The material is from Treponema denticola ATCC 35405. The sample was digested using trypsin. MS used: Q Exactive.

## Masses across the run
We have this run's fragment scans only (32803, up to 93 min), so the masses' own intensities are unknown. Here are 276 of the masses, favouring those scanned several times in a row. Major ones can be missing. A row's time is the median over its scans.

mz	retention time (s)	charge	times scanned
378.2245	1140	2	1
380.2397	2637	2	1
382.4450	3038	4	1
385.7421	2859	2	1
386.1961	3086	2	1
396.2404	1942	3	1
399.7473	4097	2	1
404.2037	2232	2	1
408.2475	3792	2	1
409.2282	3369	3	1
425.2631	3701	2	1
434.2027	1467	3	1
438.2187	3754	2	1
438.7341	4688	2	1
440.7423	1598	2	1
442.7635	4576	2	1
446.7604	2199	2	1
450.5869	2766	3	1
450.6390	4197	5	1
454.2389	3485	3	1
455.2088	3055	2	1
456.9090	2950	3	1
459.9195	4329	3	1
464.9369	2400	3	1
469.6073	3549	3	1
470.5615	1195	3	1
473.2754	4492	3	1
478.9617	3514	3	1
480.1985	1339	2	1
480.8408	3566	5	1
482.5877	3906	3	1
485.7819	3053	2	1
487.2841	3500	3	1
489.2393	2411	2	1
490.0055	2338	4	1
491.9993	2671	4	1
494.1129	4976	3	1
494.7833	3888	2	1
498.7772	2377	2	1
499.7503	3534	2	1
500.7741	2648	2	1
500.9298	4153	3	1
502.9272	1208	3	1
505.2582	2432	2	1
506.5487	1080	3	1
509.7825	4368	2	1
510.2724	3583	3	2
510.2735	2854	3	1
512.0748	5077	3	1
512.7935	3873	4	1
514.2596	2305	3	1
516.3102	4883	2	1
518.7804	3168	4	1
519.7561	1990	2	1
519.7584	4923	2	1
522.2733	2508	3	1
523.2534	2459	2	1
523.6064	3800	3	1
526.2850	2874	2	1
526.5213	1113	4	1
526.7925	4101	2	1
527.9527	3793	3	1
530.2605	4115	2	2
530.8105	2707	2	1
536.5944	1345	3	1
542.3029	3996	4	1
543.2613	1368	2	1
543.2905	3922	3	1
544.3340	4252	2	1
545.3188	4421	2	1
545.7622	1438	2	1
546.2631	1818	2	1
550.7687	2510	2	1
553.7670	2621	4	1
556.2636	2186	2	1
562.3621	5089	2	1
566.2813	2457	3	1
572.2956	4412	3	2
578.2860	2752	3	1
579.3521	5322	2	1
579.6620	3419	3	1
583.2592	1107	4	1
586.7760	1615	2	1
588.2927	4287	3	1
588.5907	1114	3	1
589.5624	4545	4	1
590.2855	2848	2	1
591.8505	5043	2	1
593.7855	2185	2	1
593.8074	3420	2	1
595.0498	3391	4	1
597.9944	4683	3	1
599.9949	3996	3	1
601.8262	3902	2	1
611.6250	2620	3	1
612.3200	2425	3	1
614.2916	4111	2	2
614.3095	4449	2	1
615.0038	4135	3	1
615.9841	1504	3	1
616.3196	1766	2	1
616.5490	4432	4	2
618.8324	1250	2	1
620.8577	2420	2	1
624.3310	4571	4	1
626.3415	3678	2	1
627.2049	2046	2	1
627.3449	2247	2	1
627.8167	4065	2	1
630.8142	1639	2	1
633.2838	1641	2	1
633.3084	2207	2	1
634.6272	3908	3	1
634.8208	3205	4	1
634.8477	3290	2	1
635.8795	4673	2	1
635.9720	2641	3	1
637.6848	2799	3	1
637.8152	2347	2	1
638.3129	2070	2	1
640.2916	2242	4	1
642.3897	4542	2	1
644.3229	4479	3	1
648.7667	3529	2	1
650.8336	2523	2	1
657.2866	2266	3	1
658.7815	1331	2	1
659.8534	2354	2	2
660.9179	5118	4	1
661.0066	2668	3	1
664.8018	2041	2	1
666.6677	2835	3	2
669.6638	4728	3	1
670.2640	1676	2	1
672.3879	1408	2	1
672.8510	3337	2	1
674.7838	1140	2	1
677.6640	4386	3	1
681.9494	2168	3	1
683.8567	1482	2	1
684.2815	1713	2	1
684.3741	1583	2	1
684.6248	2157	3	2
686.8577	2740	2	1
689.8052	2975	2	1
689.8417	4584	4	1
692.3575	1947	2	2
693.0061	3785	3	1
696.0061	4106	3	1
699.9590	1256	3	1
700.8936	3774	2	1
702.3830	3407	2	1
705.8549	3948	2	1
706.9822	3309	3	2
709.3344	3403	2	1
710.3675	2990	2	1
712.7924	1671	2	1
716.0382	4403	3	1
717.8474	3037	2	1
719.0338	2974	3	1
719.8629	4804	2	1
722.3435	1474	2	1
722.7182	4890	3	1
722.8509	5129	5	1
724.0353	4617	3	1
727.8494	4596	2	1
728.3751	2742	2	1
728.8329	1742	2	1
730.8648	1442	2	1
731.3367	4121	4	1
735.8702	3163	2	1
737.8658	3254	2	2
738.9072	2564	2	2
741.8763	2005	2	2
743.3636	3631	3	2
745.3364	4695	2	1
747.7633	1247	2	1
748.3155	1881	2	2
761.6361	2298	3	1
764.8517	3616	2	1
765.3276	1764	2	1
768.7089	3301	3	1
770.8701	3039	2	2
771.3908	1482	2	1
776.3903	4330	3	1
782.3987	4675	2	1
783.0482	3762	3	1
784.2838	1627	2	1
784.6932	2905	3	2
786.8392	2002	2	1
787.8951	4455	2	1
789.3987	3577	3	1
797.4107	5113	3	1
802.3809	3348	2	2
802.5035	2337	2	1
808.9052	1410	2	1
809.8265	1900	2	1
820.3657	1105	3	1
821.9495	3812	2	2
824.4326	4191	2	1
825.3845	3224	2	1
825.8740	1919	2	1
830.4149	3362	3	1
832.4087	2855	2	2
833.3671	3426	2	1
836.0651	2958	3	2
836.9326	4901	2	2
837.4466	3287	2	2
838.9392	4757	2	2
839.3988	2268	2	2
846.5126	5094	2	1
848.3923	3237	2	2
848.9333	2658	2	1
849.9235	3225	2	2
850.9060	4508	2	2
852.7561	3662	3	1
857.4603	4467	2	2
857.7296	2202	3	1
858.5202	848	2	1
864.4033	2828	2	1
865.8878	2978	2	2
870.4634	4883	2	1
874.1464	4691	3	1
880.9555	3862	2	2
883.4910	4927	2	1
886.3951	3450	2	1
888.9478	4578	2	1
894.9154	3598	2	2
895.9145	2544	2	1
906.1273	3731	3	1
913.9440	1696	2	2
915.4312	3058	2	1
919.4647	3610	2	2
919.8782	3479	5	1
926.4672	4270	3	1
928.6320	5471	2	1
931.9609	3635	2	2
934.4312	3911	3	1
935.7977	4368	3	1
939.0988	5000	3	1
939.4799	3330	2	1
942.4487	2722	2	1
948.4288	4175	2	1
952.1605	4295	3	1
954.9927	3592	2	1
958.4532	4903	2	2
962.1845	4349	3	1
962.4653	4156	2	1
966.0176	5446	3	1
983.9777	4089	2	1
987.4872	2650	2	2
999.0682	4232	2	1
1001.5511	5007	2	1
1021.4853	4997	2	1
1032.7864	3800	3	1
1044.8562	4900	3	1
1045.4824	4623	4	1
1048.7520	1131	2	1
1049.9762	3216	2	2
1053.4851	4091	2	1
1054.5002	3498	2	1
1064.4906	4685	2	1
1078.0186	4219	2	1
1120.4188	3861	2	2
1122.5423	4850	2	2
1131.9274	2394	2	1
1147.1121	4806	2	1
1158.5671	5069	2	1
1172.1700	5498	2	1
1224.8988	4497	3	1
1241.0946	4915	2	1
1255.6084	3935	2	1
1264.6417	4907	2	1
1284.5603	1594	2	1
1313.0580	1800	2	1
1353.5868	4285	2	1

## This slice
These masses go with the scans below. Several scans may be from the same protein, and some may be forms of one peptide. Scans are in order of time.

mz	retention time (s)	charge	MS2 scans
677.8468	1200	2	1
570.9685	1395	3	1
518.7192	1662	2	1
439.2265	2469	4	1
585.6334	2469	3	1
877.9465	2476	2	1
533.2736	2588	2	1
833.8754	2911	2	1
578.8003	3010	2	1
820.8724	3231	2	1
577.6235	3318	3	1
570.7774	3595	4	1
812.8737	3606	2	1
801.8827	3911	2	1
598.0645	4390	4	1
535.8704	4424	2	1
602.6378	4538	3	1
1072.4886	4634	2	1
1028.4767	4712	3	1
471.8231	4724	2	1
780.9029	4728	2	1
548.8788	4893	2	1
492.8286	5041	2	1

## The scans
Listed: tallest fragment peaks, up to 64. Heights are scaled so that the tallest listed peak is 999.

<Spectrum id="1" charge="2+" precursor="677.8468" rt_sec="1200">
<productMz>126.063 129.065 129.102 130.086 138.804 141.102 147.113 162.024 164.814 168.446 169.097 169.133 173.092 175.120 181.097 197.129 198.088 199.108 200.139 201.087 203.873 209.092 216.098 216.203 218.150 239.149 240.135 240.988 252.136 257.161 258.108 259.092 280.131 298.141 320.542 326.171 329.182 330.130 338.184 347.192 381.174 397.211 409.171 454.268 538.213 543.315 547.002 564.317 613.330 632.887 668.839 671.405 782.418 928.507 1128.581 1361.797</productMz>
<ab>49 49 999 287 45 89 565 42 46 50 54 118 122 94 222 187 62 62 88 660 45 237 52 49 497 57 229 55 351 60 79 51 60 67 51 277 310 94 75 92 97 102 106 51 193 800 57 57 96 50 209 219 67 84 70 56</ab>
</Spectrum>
Identified fragments: 147.113 [y(1) +K], 218.150 [y(2) +A], 347.192 [y(3) +E], 543.315 [y(5) +PV], 671.405 [y(6) +K], 928.507 [y(8) +EQ], 1128.581 [y(10) +AE], 613.330 [y(11)²⁺ +P], 298.141 [b(3) +EPA], 129.102 [y(1)-H2O], 130.086 [y(1)-NH3], 200.139 [y(2)-H2O], 329.182 [y(3)-H2O], 209.092 [b(2)-H2O], 280.131 [b(3)-H2O], 409.171 [b(4)-H2O], 538.213 [b(5)-H2O], 199.108 [a(2)], 668.839 [precursor-H2O²⁺], 141.102 [int(PA-CO)], 169.097 [int(PA)], 169.133 [int(PV-CO)], 173.092 [int(AE-CO)], 197.129 [int(PV)], 201.087 [int(AE)], 257.161 [int(QK)], 258.108 [int(EQ)], 259.092 [int(EE)], 326.171 [int(PVE)], 330.130 [int(AEE)], 397.211 [int(PVEA)], 454.268 [int(KPVE)]
Candidate: EPAEEQKPVEAK, 0.99
Source protein: Lipoprotein, putative (TDE_0418, Q73QM5)

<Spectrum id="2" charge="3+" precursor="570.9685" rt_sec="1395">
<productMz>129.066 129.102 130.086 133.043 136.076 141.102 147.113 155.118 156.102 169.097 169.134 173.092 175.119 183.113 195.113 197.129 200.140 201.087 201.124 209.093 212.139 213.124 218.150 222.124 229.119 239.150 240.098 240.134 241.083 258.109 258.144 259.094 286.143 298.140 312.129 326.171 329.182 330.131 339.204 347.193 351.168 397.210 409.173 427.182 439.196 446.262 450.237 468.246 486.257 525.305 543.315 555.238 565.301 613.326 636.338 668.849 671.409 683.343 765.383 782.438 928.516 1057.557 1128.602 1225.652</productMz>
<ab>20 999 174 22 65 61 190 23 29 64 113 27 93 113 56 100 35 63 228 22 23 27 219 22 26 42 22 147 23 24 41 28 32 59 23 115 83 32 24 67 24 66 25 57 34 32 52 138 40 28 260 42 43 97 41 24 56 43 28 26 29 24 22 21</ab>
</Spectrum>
Relative to scan 1, this peptide measures about 356.20 Da heavier. Shared peaks include scan 1's y(1), y(2), y(3), y(5), y(6), y(8), y(10) and y(11)²⁺.
Identified fragments: 147.113 [y(1) +K], 218.150 [y(2) +A], 347.193 [y(3) +E], 446.262 [y(4) +V], 543.315 [y(5) +P], 671.409 [y(6) +K], 928.516 [y(8) +EQ], 1057.557 [y(9) +E], 1128.602 [y(10) +A], 1225.652 [y(11) +P], 613.326 [y(11)²⁺], 229.119 [b(2) +EV], 486.257 [b(4) +KE], 129.102 [y(1)-H2O], 130.086 [y(1)-NH3], 200.140 [y(2)-H2O], 329.182 [y(3)-H2O], 525.305 [y(5)-H2O], 782.438 [y(7)-NH3], 668.849 [y(12)-H2O²⁺], 339.204 [b(3)-H2O], 468.246 [b(4)-H2O], 636.338 [b(6)-H2O], 765.383 [b(7)-H2O], 201.124 [a(2)], 298.140 [int(EPA)], 326.171 [int(PVE)], 330.131 [int(AEE)], 397.210 [int(PVEA)], 427.182 [int(EPAE)], 555.238 [int(PAEEQ)]
Candidate: EVKEPAEEQKPVEAK, 0.99
Source protein: Lipoprotein, putative (TDE_0418, Q73QM5)

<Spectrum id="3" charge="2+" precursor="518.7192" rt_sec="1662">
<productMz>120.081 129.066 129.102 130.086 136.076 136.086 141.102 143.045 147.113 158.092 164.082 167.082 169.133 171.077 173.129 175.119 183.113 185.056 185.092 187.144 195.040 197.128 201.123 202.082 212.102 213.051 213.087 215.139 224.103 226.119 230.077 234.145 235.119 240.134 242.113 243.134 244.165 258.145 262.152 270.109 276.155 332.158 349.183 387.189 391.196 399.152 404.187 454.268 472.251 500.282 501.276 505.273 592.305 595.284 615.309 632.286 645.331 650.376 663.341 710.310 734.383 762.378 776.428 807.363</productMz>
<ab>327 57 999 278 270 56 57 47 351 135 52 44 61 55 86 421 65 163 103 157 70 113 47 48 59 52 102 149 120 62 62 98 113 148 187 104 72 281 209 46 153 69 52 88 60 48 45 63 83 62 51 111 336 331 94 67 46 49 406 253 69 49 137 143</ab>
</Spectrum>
Identified fragments: 175.119 [y(1) +R], 262.152 [y(2) +S], 391.196 [y(3) +E], 595.284 [y(5) +GF], 710.310 [y(6) +D], 807.363 [y(7) +P], 404.187 [y(7)²⁺], 230.077 [b(2) +DN], 158.092 [y(1)-NH3], 213.051 [b(2)-NH3], 202.082 [a(2)], 270.109 [int(PDG)], 120.081 [F immonium]
Candidate: DNPDGFESR, 0.99
Source protein: Lipoprotein, putative (TDE_0418, Q73QM5)
Probably mixed in: ASTLASGVSSR, 2+, precursor 518.28. Ions: 349.183 [y(3)], 505.273 [y(5)], 592.305 [y(6)], 663.341 [y(7)], 776.428 [y(8)]

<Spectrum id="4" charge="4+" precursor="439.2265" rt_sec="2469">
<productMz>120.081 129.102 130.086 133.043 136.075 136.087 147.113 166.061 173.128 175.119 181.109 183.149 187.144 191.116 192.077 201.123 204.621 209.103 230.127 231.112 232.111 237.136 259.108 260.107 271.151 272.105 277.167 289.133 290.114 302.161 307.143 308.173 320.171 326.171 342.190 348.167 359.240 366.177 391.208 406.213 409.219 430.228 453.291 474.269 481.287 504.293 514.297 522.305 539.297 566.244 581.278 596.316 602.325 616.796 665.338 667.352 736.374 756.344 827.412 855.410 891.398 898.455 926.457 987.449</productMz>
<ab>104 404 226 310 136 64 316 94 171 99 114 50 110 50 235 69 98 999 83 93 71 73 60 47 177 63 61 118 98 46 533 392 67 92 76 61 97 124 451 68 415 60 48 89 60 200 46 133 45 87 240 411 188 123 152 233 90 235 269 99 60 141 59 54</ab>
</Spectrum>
Identified fragments: 147.113 [y(1) +K], 307.143 [y(2) +C(cam)], 406.213 [y(3) +V], 566.244 [y(4) +C(cam)], 891.398 [y(7) +PLD], 581.278 [y(10)²⁺ +GGR], 616.796 [y(11)²⁺ +A], 209.103 [b(2) +AH], 308.173 [b(3) +V], 409.219 [b(4) +T], 522.305 [b(5) +L], 129.102 [y(1)-H2O], 130.086 [y(1)-NH3], 289.133 [y(2)-H2O], 290.114 [y(2)-NH3], 391.208 [b(4)-H2O], 504.293 [b(5)-H2O], 181.109 [a(2)], 173.128 [int(VT-CO)], 201.123 [int(VT)], 232.111 [int(C(cam)V-CO)], 237.136 [int(HV)], 260.107 [int(C(cam)V)], 271.151 [int(GGR)], 326.171 [int(PLD)], 342.190 [int(AGGR)], 133.043 [C(cam) immonium]
Candidate: AHVTLAGGRPLDC(cam)VC(cam)K, 0.99
Source protein: Tryptophanase (tnaA, Q73R41)

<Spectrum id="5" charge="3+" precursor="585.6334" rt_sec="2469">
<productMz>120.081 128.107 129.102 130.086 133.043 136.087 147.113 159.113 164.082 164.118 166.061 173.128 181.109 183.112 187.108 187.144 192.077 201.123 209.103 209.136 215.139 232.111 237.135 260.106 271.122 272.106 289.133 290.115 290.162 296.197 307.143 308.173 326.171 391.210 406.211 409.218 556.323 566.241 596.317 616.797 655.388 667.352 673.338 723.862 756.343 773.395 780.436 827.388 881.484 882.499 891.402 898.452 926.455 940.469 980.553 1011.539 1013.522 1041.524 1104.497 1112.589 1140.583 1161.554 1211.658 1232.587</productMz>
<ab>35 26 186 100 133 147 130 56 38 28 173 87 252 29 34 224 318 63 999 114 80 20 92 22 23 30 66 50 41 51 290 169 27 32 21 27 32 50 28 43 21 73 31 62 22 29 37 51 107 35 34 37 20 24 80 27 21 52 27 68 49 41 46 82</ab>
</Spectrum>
Identified fragments: 147.113 [y(1) +K], 307.143 [y(2) +C(cam)], 406.211 [y(3) +V], 566.241 [y(4) +C(cam)], 891.402 [y(7) +PLD], 1161.554 [y(10) +GGR], 1232.587 [y(11) +A], 616.797 [y(11)²⁺], 673.338 [y(12)²⁺ +L], 723.862 [y(13)²⁺ +T], 773.395 [y(14)²⁺ +V], 209.103 [b(2) +AH], 308.173 [b(3) +V], 409.218 [b(4) +T], 129.102 [y(1)-H2O], 130.086 [y(1)-NH3], 289.133 [y(2)-H2O], 290.115 [y(2)-NH3], 290.162 [b(3)-H2O], 391.210 [b(4)-H2O], 181.109 [a(2)], 173.128 [int(VT-CO)], 183.112 [int(VT-H2O)], 187.144 [int(TL-CO)], 201.123 [int(VT)], 215.139 [int(TL)], 232.111 [int(C(cam)V-CO)], 237.135 [int(HV)], 260.106 [int(C(cam)V)], 326.171 [int(PLD)], 133.043 [C(cam) immonium]
Candidate: AHVTLAGGRPLDC(cam)VC(cam)K as its M+1 isotope, 0.99
Source protein: Tryptophanase (tnaA, Q73R41)

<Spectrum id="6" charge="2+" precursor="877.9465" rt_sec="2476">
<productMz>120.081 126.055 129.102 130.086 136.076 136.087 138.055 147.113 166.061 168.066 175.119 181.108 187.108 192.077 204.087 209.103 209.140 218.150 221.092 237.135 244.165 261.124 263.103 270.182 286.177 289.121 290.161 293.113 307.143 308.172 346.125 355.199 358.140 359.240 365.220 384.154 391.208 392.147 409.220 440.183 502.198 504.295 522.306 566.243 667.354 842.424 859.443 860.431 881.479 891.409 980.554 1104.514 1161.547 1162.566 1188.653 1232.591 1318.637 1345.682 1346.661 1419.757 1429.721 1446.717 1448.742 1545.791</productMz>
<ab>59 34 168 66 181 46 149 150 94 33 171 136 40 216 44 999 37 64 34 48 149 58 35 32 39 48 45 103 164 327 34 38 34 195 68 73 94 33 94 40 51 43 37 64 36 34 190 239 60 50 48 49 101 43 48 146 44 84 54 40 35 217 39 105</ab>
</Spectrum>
Identified fragments: 147.113 [y(1) +K], 307.143 [y(2) +C(cam)], 566.243 [y(4) +C(cam)V], 891.409 [y(7) +PLD], 1161.547 [y(10) +GGR], 1232.591 [y(11) +A], 1345.682 [y(12) +L], 1446.717 [y(13) +T], 1545.791 [y(14) +V], 209.103 [b(2) +AH], 308.172 [b(3) +V], 409.220 [b(4) +T], 522.306 [b(5) +L], 1188.653 [b(12)], 129.102 [y(1)-H2O], 130.086 [y(1)-NH3], 290.161 [b(3)-H2O], 391.208 [b(4)-H2O], 504.295 [b(5)-H2O], 1429.721 [b(14)-H2O], 181.108 [a(2)], 209.140 [int(HV-CO)], 237.135 [int(HV)], 286.177 [int(TLA)]
Candidate: AHVTLAGGRPLDC(cam)VC(cam)K as its M+1 isotope, 0.99
Source protein: Tryptophanase (tnaA, Q73R41)

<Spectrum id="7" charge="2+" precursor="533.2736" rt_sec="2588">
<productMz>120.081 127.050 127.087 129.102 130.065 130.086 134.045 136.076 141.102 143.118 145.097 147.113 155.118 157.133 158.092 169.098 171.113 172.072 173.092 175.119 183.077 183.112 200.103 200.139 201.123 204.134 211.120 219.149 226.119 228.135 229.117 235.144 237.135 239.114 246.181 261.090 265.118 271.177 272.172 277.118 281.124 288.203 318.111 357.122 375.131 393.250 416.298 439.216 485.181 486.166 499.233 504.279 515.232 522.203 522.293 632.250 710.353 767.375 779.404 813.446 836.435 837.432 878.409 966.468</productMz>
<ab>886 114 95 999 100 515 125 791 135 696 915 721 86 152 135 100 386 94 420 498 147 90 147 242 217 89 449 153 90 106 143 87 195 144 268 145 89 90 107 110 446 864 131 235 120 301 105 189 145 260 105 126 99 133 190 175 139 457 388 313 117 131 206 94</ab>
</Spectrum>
Identified fragments: 147.113 [y(1) +K], 246.181 [y(2) +V], 393.250 [y(3) +F], 522.293 [y(4) +E], 710.353 [y(6) +GM], 767.375 [y(7) +G], 966.468 [y(9) +AQ], 171.113 [b(2) +VA], 129.102 [y(1)-H2O], 130.086 [y(1)-NH3], 504.279 [y(4)-H2O], 878.409 [y(8)-NH3], 439.216 [y(8)-H2O²⁺], 143.118 [a(2)], 271.177 [a(3)], 318.111 [int(GME)], 375.131 [int(GGME)], 120.081 [F immonium]
Candidate: VAQGGMEFVK, 0.99
Source protein: RNA methyltransferase, TrmH family (TDE_2713, Q73J63)

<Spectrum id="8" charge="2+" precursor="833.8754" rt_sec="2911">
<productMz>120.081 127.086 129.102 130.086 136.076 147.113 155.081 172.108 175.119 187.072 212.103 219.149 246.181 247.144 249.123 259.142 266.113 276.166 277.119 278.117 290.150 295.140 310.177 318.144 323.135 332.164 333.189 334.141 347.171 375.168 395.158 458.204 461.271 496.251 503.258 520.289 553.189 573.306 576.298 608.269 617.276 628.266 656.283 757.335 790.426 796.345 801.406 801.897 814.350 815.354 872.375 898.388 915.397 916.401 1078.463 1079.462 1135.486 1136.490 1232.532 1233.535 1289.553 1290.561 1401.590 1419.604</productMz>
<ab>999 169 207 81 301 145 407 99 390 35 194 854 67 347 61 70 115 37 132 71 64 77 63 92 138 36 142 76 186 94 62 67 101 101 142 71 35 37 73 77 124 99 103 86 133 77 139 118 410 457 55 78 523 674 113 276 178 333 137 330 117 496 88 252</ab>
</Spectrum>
Identified fragments: 175.119 [y(1) +R], 276.166 [y(2) +T], 333.189 [y(3) +G], 496.251 [y(4) +Y], 656.283 [y(5) +C(cam)], 757.335 [y(6) +T], 814.350 [y(7) +G], 915.397 [y(8) +T], 458.204 [y(8)²⁺], 1078.463 [y(9) +Y], 1135.486 [y(10) +G], 1232.532 [y(11) +P], 1289.553 [y(12) +G], 247.144 [b(2) +VF], 259.142 [y(2)-NH3], 796.345 [y(7)-H2O], 1401.590 [y(13)-NH3], 219.149 [a(2)], 127.086 [int(GP-CO)], 155.081 [int(GP)], 187.072 [int(EG)], 212.103 [int(GPG)], 249.123 [int(FE-CO)], 277.119 [int(FE)], 318.144 [int(PGY)], 334.141 [int(FEG)], 375.168 [int(GPGY)], 120.081 [F immonium], 136.076 [Y immonium], 815.354 [y(7)+i], 916.401 [y(8)+i], 1079.462 [y(9)+i], 1136.490 [y(10)+i], 1233.535 [y(11)+i], 1290.561 [y(12)+i]
Candidate: VFEGPGYTGTC(cam)YGTR as its M+2 isotope, 0.99
Source protein: Lipoprotein, putative (TDE_0418, Q73QM5)

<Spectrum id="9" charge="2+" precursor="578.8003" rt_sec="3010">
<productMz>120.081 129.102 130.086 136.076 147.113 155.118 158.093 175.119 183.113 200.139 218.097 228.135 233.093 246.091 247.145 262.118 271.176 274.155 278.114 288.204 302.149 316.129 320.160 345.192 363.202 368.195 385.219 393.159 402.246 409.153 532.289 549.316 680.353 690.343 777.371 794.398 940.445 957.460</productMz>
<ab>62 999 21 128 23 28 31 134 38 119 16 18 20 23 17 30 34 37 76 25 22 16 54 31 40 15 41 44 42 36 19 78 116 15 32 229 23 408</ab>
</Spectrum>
Identified fragments: 175.119 [y(1) +R], 288.204 [y(2) +L], 402.246 [y(3) +N], 549.316 [y(4) +F], 680.353 [y(5) +M], 794.398 [y(6) +N], 957.460 [y(7) +Y], 200.139 [b(2) +AK], 363.202 [b(3) +Y], 158.093 [y(1)-NH3], 271.176 [y(2)-NH3], 385.219 [y(3)-NH3], 532.289 [y(4)-NH3], 777.371 [y(6)-NH3], 183.113 [b(2)-NH3], 345.192 [b(3)-H2O], 218.097 [int(NM-CO)], 228.135 [int(NL)], 246.091 [int(NM)], 262.118 [int(FN)], 278.114 [int(YN)], 393.159 [int(NMF)], 409.153 [int(YNM)], 120.081 [F immonium], 136.076 [Y immonium]
Candidate: AKYNMFNLR, 0.99
Source protein: Tryptophanase (tnaA, Q73R41)

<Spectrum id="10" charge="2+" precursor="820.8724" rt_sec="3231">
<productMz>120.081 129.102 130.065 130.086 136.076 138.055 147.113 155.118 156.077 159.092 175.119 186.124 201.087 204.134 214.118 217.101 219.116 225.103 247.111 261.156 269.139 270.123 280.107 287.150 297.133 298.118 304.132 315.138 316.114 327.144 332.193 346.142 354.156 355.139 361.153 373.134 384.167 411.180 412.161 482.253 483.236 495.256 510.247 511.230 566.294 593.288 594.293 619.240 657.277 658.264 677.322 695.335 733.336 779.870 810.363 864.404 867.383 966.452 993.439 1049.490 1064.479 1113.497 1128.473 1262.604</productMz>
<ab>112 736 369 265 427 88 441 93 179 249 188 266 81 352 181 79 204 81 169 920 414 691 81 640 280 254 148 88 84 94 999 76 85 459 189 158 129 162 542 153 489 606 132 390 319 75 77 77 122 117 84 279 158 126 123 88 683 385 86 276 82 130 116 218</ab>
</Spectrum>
Identified fragments: 147.113 [y(1) +K], 204.134 [y(2) +G], 261.156 [y(3) +G], 332.193 [y(4) +A], 495.256 [y(5) +Y], 566.294 [y(6) +A], 695.335 [y(7) +E], 810.363 [y(8) +D], 867.383 [y(9) +G], 966.452 [y(10) +V], 1113.497 [y(11) +M(ox)], 129.102 [y(1)-H2O], 130.086 [y(1)-NH3], 186.124 [y(2)-H2O], 677.322 [y(7)-H2O], 1049.490 [y(11)-CH4SO], 1262.604 [y(14)-CH4SO], 297.133 [b(2)-H2O], 298.118 [b(2)-NH3], 354.156 [b(3)-H2O], 355.139 [b(3)-NH3], 411.180 [b(4)-H2O], 412.161 [b(4)-NH3], 510.247 [b(5)-H2O], 511.230 [b(5)-NH3], 657.277 [b(6)-H2O], 658.264 [b(6)-NH3], 1128.473 [b(11)-H2O], 287.150 [a(2)], 201.087 [int(EA)], 214.118 [int(GGV)], 219.116 [int(VM(ox)-CO)], 247.111 [int(VM(ox))], 304.132 [int(GVM(ox))], 316.114 [int(DEA)], 361.153 [int(GGVM(ox))], 373.134 [int(GDEA)], 136.076 [Y immonium], 159.092 [W immonium]
Candidate: QWGGVM(ox)VGDEAYAGGK, 0.99
Source protein: Tryptophanase (tnaA, Q73R41)

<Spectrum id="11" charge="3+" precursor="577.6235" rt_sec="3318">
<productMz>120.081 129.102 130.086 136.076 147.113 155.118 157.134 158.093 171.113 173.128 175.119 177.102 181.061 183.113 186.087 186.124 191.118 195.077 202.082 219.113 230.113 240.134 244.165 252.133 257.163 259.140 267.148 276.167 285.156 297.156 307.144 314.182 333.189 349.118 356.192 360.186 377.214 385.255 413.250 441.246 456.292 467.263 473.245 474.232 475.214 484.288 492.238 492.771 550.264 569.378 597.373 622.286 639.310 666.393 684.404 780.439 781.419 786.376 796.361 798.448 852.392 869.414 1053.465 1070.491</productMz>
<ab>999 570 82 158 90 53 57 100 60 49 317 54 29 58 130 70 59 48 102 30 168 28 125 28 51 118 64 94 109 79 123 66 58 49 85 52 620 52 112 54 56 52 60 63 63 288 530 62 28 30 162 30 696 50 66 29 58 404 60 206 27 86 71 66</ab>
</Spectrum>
Identified fragments: 175.119 [y(1) +R], 276.167 [y(2) +T], 377.214 [y(3) +T], 492.238 [y(4) +D], 639.310 [y(5) +F], 786.376 [y(6) +F], 186.124 [b(2) +KG], 314.182 [b(3) +Q], 413.250 [b(4) +V], 484.288 [b(5) +A], 597.373 [b(6) +I], 684.404 [b(7) +S], 798.448 [b(8) +N], 473.245 [b(9)²⁺ +M(ox)], 158.093 [y(1)-NH3], 259.140 [y(2)-NH3], 360.186 [y(3)-NH3], 474.232 [y(4)-H2O], 475.214 [y(4)-NH3], 622.286 [y(5)-NH3], 869.414 [y(7)-CH4SO], 1070.491 [y(9)-CH4SO], 297.156 [b(3)-NH3], 467.263 [b(5)-NH3], 666.393 [b(7)-H2O], 780.439 [b(8)-H2O], 781.419 [b(8)-NH3], 385.255 [a(4)], 456.292 [a(5)], 569.378 [a(6)], 171.113 [int(VA)], 186.087 [int(GQ)], 202.082 [int(SN)], 285.156 [int(GQV)], 349.118 [int(SNM(ox))], 356.192 [int(GQVA)], 120.081 [F immonium]
Candidate: KGQVAISNM(ox)FFDTTR, 0.99
Source protein: Tryptophanase (tnaA, Q73R41)

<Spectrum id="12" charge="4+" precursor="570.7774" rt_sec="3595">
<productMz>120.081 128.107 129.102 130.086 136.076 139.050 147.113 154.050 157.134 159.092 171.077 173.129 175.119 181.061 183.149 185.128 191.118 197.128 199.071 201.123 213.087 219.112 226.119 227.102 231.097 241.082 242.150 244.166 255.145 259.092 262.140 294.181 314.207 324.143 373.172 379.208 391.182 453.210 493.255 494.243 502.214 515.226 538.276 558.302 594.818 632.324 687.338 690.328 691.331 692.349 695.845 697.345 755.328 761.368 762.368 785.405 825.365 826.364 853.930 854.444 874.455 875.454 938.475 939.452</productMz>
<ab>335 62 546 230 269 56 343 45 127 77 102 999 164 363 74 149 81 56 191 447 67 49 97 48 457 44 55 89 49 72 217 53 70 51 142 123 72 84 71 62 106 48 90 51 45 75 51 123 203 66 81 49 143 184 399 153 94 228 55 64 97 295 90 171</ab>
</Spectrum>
Identified fragments: none
Candidate: none found

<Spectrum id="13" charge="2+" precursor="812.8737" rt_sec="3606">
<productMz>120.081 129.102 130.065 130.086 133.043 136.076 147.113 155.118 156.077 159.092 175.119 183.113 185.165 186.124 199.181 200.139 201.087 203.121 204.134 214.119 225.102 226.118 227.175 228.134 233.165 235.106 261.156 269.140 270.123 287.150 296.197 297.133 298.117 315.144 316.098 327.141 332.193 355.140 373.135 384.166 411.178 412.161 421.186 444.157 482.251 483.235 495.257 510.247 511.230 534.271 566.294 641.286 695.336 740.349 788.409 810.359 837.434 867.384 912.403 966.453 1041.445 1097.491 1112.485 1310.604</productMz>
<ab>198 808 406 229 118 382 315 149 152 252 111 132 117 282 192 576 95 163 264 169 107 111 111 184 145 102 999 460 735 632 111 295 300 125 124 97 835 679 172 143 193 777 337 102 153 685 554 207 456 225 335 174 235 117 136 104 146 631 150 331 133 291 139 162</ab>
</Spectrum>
Compared with scan 10, this peptide measures about 16.00 Da lighter. Shared peaks include scan 10's y(3), y(4), y(5), y(6), y(7), y(8), y(9) and y(10). Shifted by that mass: that scan's y(11) to 1097.491.
Identified fragments: 147.113 [y(1) +K], 204.134 [y(2) +G], 261.156 [y(3) +G], 332.193 [y(4) +A], 495.257 [y(5) +Y], 566.294 [y(6) +A], 695.336 [y(7) +E], 810.359 [y(8) +D], 867.384 [y(9) +G], 966.453 [y(10) +V], 1097.491 [y(11) +M], 1310.604 [y(14) +GGV], 315.144 [b(2) +QW], 129.102 [y(1)-H2O], 130.086 [y(1)-NH3], 186.124 [y(2)-H2O], 297.133 [b(2)-H2O], 298.117 [b(2)-NH3], 355.140 [b(3)-NH3], 411.178 [b(4)-H2O], 412.161 [b(4)-NH3], 510.247 [b(5)-H2O], 511.230 [b(5)-NH3], 641.286 [b(6)-H2O], 740.349 [b(7)-H2O], 912.403 [b(9)-H2O], 1041.445 [b(10)-H2O], 1112.485 [b(11)-H2O], 287.150 [a(2)], 201.087 [int(EA)], 214.119 [int(GGV)], 235.106 [int(AY)], 373.135 [int(GDEA)], 136.076 [Y immonium], 159.092 [W immonium]
Candidate: QWGGVMVGDEAYAGGK, 0.99
Source protein: Tryptophanase (tnaA, Q73R41)

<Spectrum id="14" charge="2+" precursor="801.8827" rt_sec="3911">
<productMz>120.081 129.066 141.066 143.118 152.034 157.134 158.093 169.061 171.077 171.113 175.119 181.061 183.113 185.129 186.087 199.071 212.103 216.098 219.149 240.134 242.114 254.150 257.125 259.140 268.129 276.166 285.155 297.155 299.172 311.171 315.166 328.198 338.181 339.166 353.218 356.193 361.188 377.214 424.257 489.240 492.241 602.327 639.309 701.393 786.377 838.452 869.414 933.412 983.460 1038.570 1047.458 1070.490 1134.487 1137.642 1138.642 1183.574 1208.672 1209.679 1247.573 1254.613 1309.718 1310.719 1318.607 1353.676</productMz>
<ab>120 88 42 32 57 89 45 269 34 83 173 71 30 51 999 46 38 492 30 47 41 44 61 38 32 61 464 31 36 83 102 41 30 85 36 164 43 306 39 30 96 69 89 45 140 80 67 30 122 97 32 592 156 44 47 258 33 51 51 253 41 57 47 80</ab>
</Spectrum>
Relative to scan 11, this peptide measures about 128.10 Da lighter. Shared peaks include that scan's y(1), y(2), y(3), y(4), y(5) and y(6). Moved by the same mass: that scan's b(3) to 186.087 (b(2) here), b(4) to 285.155 (b(3) here), b(5) to 356.193 (b(4) here).
Identified fragments: 175.119 [y(1) +R], 276.166 [y(2) +T], 377.214 [y(3) +T], 492.241 [y(4) +D], 639.309 [y(5) +F], 786.377 [y(6) +F], 933.412 [y(7) +M(ox)], 1047.458 [y(8) +N], 1134.487 [y(9) +S], 1247.573 [y(10) +I], 1318.607 [y(11) +A], 186.087 [b(2) +GQ], 285.155 [b(3) +V], 356.193 [b(4) +A], 259.140 [y(2)-NH3], 869.414 [y(7)-CH4SO], 983.460 [y(8)-CH4SO], 1070.490 [y(9)-CH4SO], 1183.574 [y(10)-CH4SO], 1254.613 [y(11)-CH4SO], 1353.676 [y(12)-CH4SO], 169.061 [b(2)-NH3], 268.129 [b(3)-NH3], 338.181 [b(4)-H2O], 339.166 [b(4)-NH3], 158.093 [a(2)], 328.198 [a(4)], 143.118 [int(VA-CO)], 157.134 [int(AI-CO)], 171.113 [int(VA)], 185.129 [int(AI)], 299.172 [int(QVA)], 120.081 [F immonium]
Candidate: GQVAISNM(ox)FFDTTR, 0.99
Source protein: Tryptophanase (tnaA, Q73R41)
Probably mixed in: SQVFSTAADGQTAVSIHVLQGER, 3+, precursor 801.08. Ions: 216.098 [b(2)], 315.166 [b(3)], 489.240 [y(4)], 602.327 [y(5)], 701.393 [y(6)], 838.452 [y(7)], 1038.570 [y(9)], 1137.642 [y(10)], 1208.672 [y(11)], 1309.718 [y(12)]

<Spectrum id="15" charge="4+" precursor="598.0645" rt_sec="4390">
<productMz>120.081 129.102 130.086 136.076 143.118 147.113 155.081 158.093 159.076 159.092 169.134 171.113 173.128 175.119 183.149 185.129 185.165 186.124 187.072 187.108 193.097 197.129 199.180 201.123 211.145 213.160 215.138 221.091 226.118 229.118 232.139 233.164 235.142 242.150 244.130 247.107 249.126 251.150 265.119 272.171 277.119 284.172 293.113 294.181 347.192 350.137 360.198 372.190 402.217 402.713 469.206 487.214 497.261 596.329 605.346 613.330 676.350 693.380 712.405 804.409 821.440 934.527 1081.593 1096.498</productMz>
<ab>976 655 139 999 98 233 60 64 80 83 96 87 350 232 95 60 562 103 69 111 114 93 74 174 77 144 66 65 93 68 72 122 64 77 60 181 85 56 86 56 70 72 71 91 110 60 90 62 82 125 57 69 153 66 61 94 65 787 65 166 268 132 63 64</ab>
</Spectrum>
Identified fragments: 175.119 [y(1) +R], 232.139 [y(2) +G], 360.198 [y(3) +Q], 497.261 [y(4) +H], 596.329 [y(5) +V], 693.380 [y(6) +P], 347.192 [y(6)²⁺], 821.440 [y(7) +Q], 934.527 [y(8) +I], 1081.593 [y(9) +F], 213.160 [b(2) +LV], 158.093 [y(1)-NH3], 676.350 [y(6)-NH3], 804.409 [y(7)-NH3], 402.713 [y(7)-NH3²⁺], 185.165 [a(2)], 159.076 [int(DA-CO)], 169.134 [int(PV-CO)], 186.124 [int(GK)], 187.072 [int(DA)], 193.097 [int(GY-CO)], 197.129 [int(PV)], 201.123 [int(DI-CO)], 221.091 [int(GY)], 226.118 [int(QP)], 229.118 [int(DI)], 242.150 [int(IQ)], 244.130 [int(KD)], 249.126 [int(EF-CO)], 265.119 [int(YE-CO)], 277.119 [int(EF)], 293.113 [int(YE)], 350.137 [int(GYE)], 372.190 [int(DAGK)], 120.081 [F immonium], 136.076 [Y immonium]
Candidate: LVDAGKDIFGYEFIQPVHQGR, 0.99
Source protein: Tryptophanase (tnaA, Q73R41)

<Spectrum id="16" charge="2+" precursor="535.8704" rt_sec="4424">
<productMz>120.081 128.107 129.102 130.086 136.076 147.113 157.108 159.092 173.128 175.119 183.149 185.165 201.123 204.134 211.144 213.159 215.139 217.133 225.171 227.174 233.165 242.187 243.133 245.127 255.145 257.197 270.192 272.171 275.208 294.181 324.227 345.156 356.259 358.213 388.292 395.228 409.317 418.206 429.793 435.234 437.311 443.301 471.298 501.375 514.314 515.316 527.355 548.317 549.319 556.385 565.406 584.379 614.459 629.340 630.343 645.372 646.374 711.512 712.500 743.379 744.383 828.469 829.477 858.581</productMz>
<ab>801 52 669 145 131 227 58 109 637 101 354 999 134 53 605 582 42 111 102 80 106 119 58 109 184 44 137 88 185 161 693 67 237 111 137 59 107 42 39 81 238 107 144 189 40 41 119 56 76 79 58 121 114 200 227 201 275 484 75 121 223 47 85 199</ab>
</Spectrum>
Identified fragments: 147.113 [y(1) +K], 275.208 [y(2) +K], 388.292 [y(3) +L], 501.375 [y(4) +L], 614.459 [y(5) +L], 711.512 [y(6) +P], 356.259 [y(6)²⁺], 858.581 [y(7) +F], 429.793 [y(7)²⁺], 213.159 [b(2) +VL], 129.102 [y(1)-H2O], 130.086 [y(1)-NH3], 257.197 [y(2)-H2O], 185.165 [a(2)], 527.355 [precursor-NH3²⁺], 324.227 [int(PLL)], 358.213 [int(LFP)], 437.311 [int(PLLL)], 471.298 [int(LFPL)], 565.406 [int(PLLLK)], 120.081 [F immonium]
Candidate: VLFPLLLKK, 0.99
Source protein: Tryptophanase (tnaA, Q73R41)

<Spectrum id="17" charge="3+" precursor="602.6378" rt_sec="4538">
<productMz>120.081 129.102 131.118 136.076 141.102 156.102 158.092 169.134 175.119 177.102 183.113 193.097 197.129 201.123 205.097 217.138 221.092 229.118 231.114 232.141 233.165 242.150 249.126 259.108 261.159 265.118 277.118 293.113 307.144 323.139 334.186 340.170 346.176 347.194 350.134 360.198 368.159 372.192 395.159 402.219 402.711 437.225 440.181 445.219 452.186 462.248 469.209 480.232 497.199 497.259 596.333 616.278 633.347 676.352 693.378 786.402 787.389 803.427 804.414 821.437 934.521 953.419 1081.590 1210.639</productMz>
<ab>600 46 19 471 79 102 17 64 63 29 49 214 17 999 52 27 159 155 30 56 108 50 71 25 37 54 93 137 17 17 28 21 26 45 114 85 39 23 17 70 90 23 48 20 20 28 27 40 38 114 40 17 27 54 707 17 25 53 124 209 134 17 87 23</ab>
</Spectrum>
Relative to scan 15, this peptide measures about 583.34 Da lighter. The peaks in common include scan 15's y(3), y(4), y(5), y(6), y(6)²⁺, y(7), y(8) and y(9).
Identified fragments: 175.119 [y(1) +R], 232.141 [y(2) +G], 360.198 [y(3) +Q], 497.259 [y(4) +H], 596.333 [y(5) +V], 693.378 [y(6) +P], 347.194 [y(6)²⁺], 821.437 [y(7) +Q], 934.521 [y(8) +I], 1081.590 [y(9) +F], 1210.639 [y(10) +E], 229.118 [b(2) +DI], 158.092 [y(1)-NH3], 480.232 [y(4)-NH3], 676.352 [y(6)-NH3], 804.414 [y(7)-NH3], 402.711 [y(7)-NH3²⁺], 201.123 [a(2)], 169.134 [int(PV-CO)], 177.102 [int(FG-CO)], 193.097 [int(GY-CO)], 197.129 [int(PV)], 205.097 [int(FG)], 221.092 [int(GY)], 233.165 [int(IF-CO)], 242.150 [int(IQ)], 249.126 [int(EF-CO)], 259.108 [int(EF-H2O)], 261.159 [int(IF)], 265.118 [int(YE-CO)], 277.118 [int(EF)], 293.113 [int(YE)], 334.186 [int(PVH)], 350.134 [int(GYE)], 368.159 [int(FGY)], 440.181 [int(YEF)], 462.248 [int(QPVH)], 497.199 [int(FGYE)], 120.081 [F immonium], 136.076 [Y immonium]
Candidate: DIFGYEFIQPVHQGR, 0.99
Source protein: Tryptophanase (tnaA, Q73R41)

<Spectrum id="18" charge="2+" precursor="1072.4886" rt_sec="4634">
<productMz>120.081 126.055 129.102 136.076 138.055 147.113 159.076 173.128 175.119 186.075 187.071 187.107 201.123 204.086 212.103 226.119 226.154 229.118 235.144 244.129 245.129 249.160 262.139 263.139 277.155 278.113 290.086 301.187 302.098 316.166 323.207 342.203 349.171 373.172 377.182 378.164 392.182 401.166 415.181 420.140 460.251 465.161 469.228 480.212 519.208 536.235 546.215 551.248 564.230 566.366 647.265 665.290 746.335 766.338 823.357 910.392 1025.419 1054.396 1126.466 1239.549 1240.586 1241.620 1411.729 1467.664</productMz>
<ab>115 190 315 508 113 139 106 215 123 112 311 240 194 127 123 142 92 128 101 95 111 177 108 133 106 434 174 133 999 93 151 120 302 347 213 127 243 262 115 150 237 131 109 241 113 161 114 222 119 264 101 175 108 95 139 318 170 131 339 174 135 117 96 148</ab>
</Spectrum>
Identified fragments: 147.113 [y(1) +K], 262.139 [y(2) +D], 349.171 [y(3) +S], 480.212 [y(4) +M], 551.248 [y(5) +A], 665.290 [y(6) +N], 766.338 [y(7) +T], 823.357 [y(8) +G], 910.392 [y(9) +S], 1025.419 [y(10) +D], 1126.466 [y(11) +T], 1239.549 [y(12) +L], 1467.664 [y(14) +DL], 187.071 [b(2) +GE], 302.098 [b(3) +D], 401.166 [b(4) +V], 564.230 [b(5) +Y], 129.102 [y(1)-H2O], 244.129 [y(2)-H2O], 546.215 [b(5)-H2O], 159.076 [a(2)], 373.172 [a(4)], 536.235 [a(5)], 201.123 [int(ID-CO)], 229.118 [int(ID)], 235.144 [int(VY-CO)], 249.160 [int(YI-CO)], 263.139 [int(VY)], 277.155 [int(YI)], 342.203 [int(IDL)], 378.164 [int(DVY)], 392.182 [int(YID)], 136.076 [Y immonium]
Candidate: GEDVYIDLLTDSGTNAMSDK, 0.99
Source protein: Tryptophanase (tnaA, Q73R41)

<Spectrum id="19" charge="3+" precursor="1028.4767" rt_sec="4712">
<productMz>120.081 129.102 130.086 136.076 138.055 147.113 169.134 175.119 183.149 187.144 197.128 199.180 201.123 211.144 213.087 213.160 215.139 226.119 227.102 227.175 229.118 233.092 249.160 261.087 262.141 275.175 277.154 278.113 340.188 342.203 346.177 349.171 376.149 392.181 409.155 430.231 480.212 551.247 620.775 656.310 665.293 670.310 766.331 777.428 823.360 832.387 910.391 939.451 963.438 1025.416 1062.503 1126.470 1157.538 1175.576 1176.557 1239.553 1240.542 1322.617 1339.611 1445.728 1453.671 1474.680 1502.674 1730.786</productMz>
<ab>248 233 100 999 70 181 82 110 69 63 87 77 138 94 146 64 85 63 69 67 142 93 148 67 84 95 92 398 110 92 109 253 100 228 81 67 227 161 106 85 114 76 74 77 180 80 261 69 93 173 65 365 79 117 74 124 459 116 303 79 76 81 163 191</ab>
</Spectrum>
Identified fragments: 147.113 [y(1) +K], 262.141 [y(2) +D], 349.171 [y(3) +S], 480.212 [y(4) +M], 551.247 [y(5) +A], 665.293 [y(6) +N], 823.360 [y(8) +GT], 910.391 [y(9) +S], 1025.416 [y(10) +D], 1126.470 [y(11) +T], 1239.553 [y(12) +L], 278.113 [b(2) +YN], 409.155 [b(3) +M], 939.451 [b(7)], 1240.542 [b(10) +GED], 620.775 [b(10)²⁺], 1339.611 [b(11) +V], 670.310 [b(11)²⁺], 1502.674 [b(12) +Y], 1730.786 [b(14) +ID], 129.102 [y(1)-H2O], 130.086 [y(1)-NH3], 261.087 [b(2)-NH3], 1474.680 [a(12)], 187.144 [int(LT-CO)], 197.128 [int(LT-H2O)], 199.180 [int(LL-CO)], 201.123 [int(ID-CO)], 215.139 [int(LT)], 227.175 [int(LL)], 229.118 [int(ID)], 249.160 [int(YI-CO)], 277.154 [int(YI)], 342.203 [int(IDL)], 392.181 [int(YID)], 120.081 [F immonium], 136.076 [Y immonium]
Candidate: YNMFNLRGEDVYIDLLTDSGTNAMSDK as its M+1 isotope, 0.99
Source protein: Tryptophanase (tnaA, Q73R41)

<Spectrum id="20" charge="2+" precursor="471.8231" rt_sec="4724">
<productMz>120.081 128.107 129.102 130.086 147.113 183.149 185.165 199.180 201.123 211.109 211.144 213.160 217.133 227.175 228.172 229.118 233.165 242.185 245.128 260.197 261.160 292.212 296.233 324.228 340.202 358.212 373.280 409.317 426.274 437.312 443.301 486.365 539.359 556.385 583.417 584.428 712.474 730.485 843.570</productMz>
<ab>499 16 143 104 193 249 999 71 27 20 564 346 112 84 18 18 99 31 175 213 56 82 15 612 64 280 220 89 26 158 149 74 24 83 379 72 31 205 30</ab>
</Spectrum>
Relative to scan 16, this peptide measures about 128.09 Da lighter. The peaks in common include scan 16's b(2) and y(1). Shifted by that mass, divided by the ion's charge: scan 16's y(3) to 260.197 (y(2) here), y(4) to 373.280 (y(3) here), y(5) to 486.365 (y(4) here), y(6) to 583.417 (y(5) here), y(6)²⁺ to 292.212 (y(5)²⁺ here).
Identified fragments: 147.113 [y(1) +K], 260.197 [y(2) +L], 373.280 [y(3) +L], 486.365 [y(4) +L], 583.417 [y(5) +P], 292.212 [y(5)²⁺], 730.485 [y(6) +F], 843.570 [y(7) +L], 213.160 [b(2) +VL], 129.102 [y(1)-H2O], 130.086 [y(1)-NH3], 242.185 [y(2)-H2O], 185.165 [a(2)], 183.149 [int(PL-CO)], 199.180 [int(LL-CO)], 211.144 [int(PL)], 217.133 [int(FP-CO)], 227.175 [int(LL)], 233.165 [int(LF-CO)], 245.128 [int(FP)], 261.160 [int(LF)], 324.228 [int(PLL)], 358.212 [int(LFP)], 437.312 [int(PLLL)], 120.081 [F immonium]
Candidate: VLFPLLLK, 0.99
Source protein: Tryptophanase (tnaA, Q73R41)

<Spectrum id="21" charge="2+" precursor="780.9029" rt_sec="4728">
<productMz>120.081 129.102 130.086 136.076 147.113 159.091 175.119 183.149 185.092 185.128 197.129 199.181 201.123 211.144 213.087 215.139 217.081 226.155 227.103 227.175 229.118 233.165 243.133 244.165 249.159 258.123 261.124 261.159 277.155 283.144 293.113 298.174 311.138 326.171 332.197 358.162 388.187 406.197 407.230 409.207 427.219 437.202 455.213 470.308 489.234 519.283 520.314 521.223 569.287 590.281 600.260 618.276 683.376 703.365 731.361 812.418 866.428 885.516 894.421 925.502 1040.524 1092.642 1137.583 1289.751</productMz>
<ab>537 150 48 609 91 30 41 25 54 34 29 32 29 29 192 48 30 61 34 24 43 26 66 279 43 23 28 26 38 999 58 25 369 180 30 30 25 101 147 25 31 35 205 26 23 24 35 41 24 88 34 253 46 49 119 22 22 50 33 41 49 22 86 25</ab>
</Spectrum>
Identified fragments: 147.113 [y(1) +K], 244.165 [y(2) +P], 407.230 [y(3) +Y], 520.314 [y(4) +I], 683.376 [y(5) +Y], 812.418 [y(6) +E], 925.502 [y(7) +L], 1040.524 [y(8) +D], 1137.583 [y(9) +P], 311.138 [b(2) +FY], 129.102 [y(1)-H2O], 130.086 [y(1)-NH3], 226.155 [y(2)-H2O], 283.144 [a(2)], 183.149 [int(LP-CO)], 185.092 [int(PD-CO)], 201.123 [int(DL-CO)], 211.144 [int(LP)], 213.087 [int(PD)], 215.139 [int(LE-CO)], 229.118 [int(DL)], 243.133 [int(LE)], 249.159 [int(YL-CO)], 261.124 [int(YP)], 277.155 [int(YL)], 293.113 [int(EY)], 326.171 [int(LPD)], 358.162 [int(DLE)], 388.187 [int(LEY-H2O)], 406.197 [int(LEY)], 455.213 [int(PDLE)], 489.234 [int(YLPD)], 519.283 [int(LEYI)], 521.223 [int(DLEY)], 618.276 [int(PDLEY)], 731.361 [int(PDLEYI)], 120.081 [F immonium], 136.076 [Y immonium]
Candidate: FYLPDLEYIYPK, 0.99
Source protein: Lipoprotein, putative (TDE_0418, Q73QM5)

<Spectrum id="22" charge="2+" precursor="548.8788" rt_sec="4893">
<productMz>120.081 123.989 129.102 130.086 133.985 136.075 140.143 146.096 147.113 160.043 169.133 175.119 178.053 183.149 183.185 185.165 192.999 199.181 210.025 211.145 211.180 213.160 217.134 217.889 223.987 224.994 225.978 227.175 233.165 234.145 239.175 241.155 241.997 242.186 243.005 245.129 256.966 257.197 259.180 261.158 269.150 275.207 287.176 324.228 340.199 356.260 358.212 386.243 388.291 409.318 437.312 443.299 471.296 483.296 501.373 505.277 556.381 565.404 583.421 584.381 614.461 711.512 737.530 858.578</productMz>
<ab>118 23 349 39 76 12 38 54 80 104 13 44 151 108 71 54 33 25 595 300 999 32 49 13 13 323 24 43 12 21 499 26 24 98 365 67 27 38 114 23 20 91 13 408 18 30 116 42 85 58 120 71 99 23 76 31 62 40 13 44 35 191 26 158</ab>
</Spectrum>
Relative to scan 16, this peptide measures about 26.02 Da heavier. Shared peaks include that scan's y(1), y(2), y(3), y(4), y(5), y(6), y(6)²⁺ and y(7). Moved by the same mass: that scan's b(2) to 239.175.
Identified fragments: 147.113 [y(1) +K], 275.207 [y(2) +K], 388.291 [y(3) +L], 501.373 [y(4) +L], 614.461 [y(5) +L], 711.512 [y(6) +P], 356.260 [y(6)²⁺], 858.578 [y(7) +F], 239.175 [b(2) +(+26)-VL], 386.243 [b(3) +F], 483.296 [b(4) +P], 129.102 [y(1)-H2O], 130.086 [y(1)-NH3], 257.197 [y(2)-H2O], 211.180 [a(2)], 324.228 [int(PLL)], 358.212 [int(LFP)], 437.312 [int(PLLL)], 471.296 [int(LFPL)], 565.404 [int(PLLLK)], 120.081 [F immonium]
Candidate: (+26)-VLFPLLLKK, 0.80
Source protein: Tryptophanase (tnaA, Q73R41), if the peptide is right

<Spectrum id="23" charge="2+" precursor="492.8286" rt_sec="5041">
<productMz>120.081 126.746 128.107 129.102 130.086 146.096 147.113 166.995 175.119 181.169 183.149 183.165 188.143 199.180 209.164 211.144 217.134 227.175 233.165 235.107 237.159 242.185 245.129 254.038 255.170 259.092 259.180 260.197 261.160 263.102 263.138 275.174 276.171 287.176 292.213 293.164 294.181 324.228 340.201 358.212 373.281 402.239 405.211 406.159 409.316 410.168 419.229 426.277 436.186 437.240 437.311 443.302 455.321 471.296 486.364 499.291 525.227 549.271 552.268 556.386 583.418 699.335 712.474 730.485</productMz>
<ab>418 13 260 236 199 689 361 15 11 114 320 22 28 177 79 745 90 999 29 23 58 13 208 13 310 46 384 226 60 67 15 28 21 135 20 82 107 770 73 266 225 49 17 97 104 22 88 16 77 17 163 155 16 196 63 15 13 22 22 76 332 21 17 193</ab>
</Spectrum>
Compared with scan 20, the neutral mass is about 42.01 Da heavier. The peaks in common include that scan's y(1), y(2), y(3), y(4), y(5), y(5)²⁺ and y(6). Moved by the same mass: scan 20's b(2) to 255.170.
Identified fragments: 147.113 [y(1) +K], 260.197 [y(2) +L], 373.281 [y(3) +L], 486.364 [y(4) +L], 583.418 [y(5) +P], 292.213 [y(5)²⁺], 730.485 [y(6) +F], 255.170 [b(2) +(ac)-VL], 402.239 [b(3) +F], 499.291 [b(4) +P], 129.102 [y(1)-H2O], 130.086 [y(1)-NH3], 242.185 [y(2)-H2O], 237.159 [b(2)-H2O], 227.175 [a(2)], 471.296 [a(4)], 324.228 [int(PLL)], 358.212 [int(LFP)], 437.311 [int(PLLL)], 120.081 [F immonium]
Candidate: (ac)-VLFPLLLK, 0.85
Source protein: Tryptophanase (tnaA, Q73R41)

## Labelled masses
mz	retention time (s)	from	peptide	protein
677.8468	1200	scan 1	EPAEEQKPVEAK	Lipoprotein, putative (Q73QM5)
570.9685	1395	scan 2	EVKEPAEEQKPVEAK	Lipoprotein, putative (Q73QM5)
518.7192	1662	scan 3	DNPDGFESR	Lipoprotein, putative (Q73QM5)
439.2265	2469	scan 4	AHVTLAGGRPLDC(cam)VC(cam)K	tnaA
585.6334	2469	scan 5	AHVTLAGGRPLDC(cam)VC(cam)K as its M+1 isotope	tnaA
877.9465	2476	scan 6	AHVTLAGGRPLDC(cam)VC(cam)K as its M+1 isotope	tnaA
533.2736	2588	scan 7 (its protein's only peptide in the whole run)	VAQGGMEFVK	RNA methyltransferase, TrmH family (Q73J63) (rests on one peptide)
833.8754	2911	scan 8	VFEGPGYTGTC(cam)YGTR as its M+2 isotope	Lipoprotein, putative (Q73QM5)
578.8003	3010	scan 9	AKYNMFNLR	tnaA
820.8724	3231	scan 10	QWGGVM(ox)VGDEAYAGGK	tnaA
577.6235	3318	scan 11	KGQVAISNM(ox)FFDTTR	tnaA
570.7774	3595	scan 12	not assigned	-
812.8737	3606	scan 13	QWGGVMVGDEAYAGGK	tnaA
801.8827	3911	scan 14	GQVAISNM(ox)FFDTTR	tnaA
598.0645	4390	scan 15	LVDAGKDIFGYEFIQPVHQGR	tnaA
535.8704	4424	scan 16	VLFPLLLKK	tnaA
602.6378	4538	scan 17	DIFGYEFIQPVHQGR	tnaA
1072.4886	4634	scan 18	GEDVYIDLLTDSGTNAMSDK	tnaA
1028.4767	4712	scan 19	YNMFNLRGEDVYIDLLTDSGTNAMSDK as its M+1 isotope	tnaA
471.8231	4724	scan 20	VLFPLLLK	tnaA
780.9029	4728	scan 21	FYLPDLEYIYPK	Lipoprotein, putative (Q73QM5)
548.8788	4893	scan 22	(+26)-VLFPLLLKK (uncertain)	tnaA, if the peptide is right
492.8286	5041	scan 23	(ac)-VLFPLLLK	tnaA

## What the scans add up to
- Scans 1, 2, 3, 8 and 21: 5 peptides of Lipoprotein, putative (TDE_0418, Q73QM5). These scans cover residues 24-38, 177-188, 302-310 and 348-362 of its 403 residues.
- Scans 4, 5, 6, 9, 10, 11, 13, 14, 15, 16, 17, 18, 19, 20 and 23: 11 peptides of Tryptophanase (tnaA, Q73R41). These scans cover residues 32-76, 81-101 and 106-144 of its 459 residues. Scan 22 may belong here too.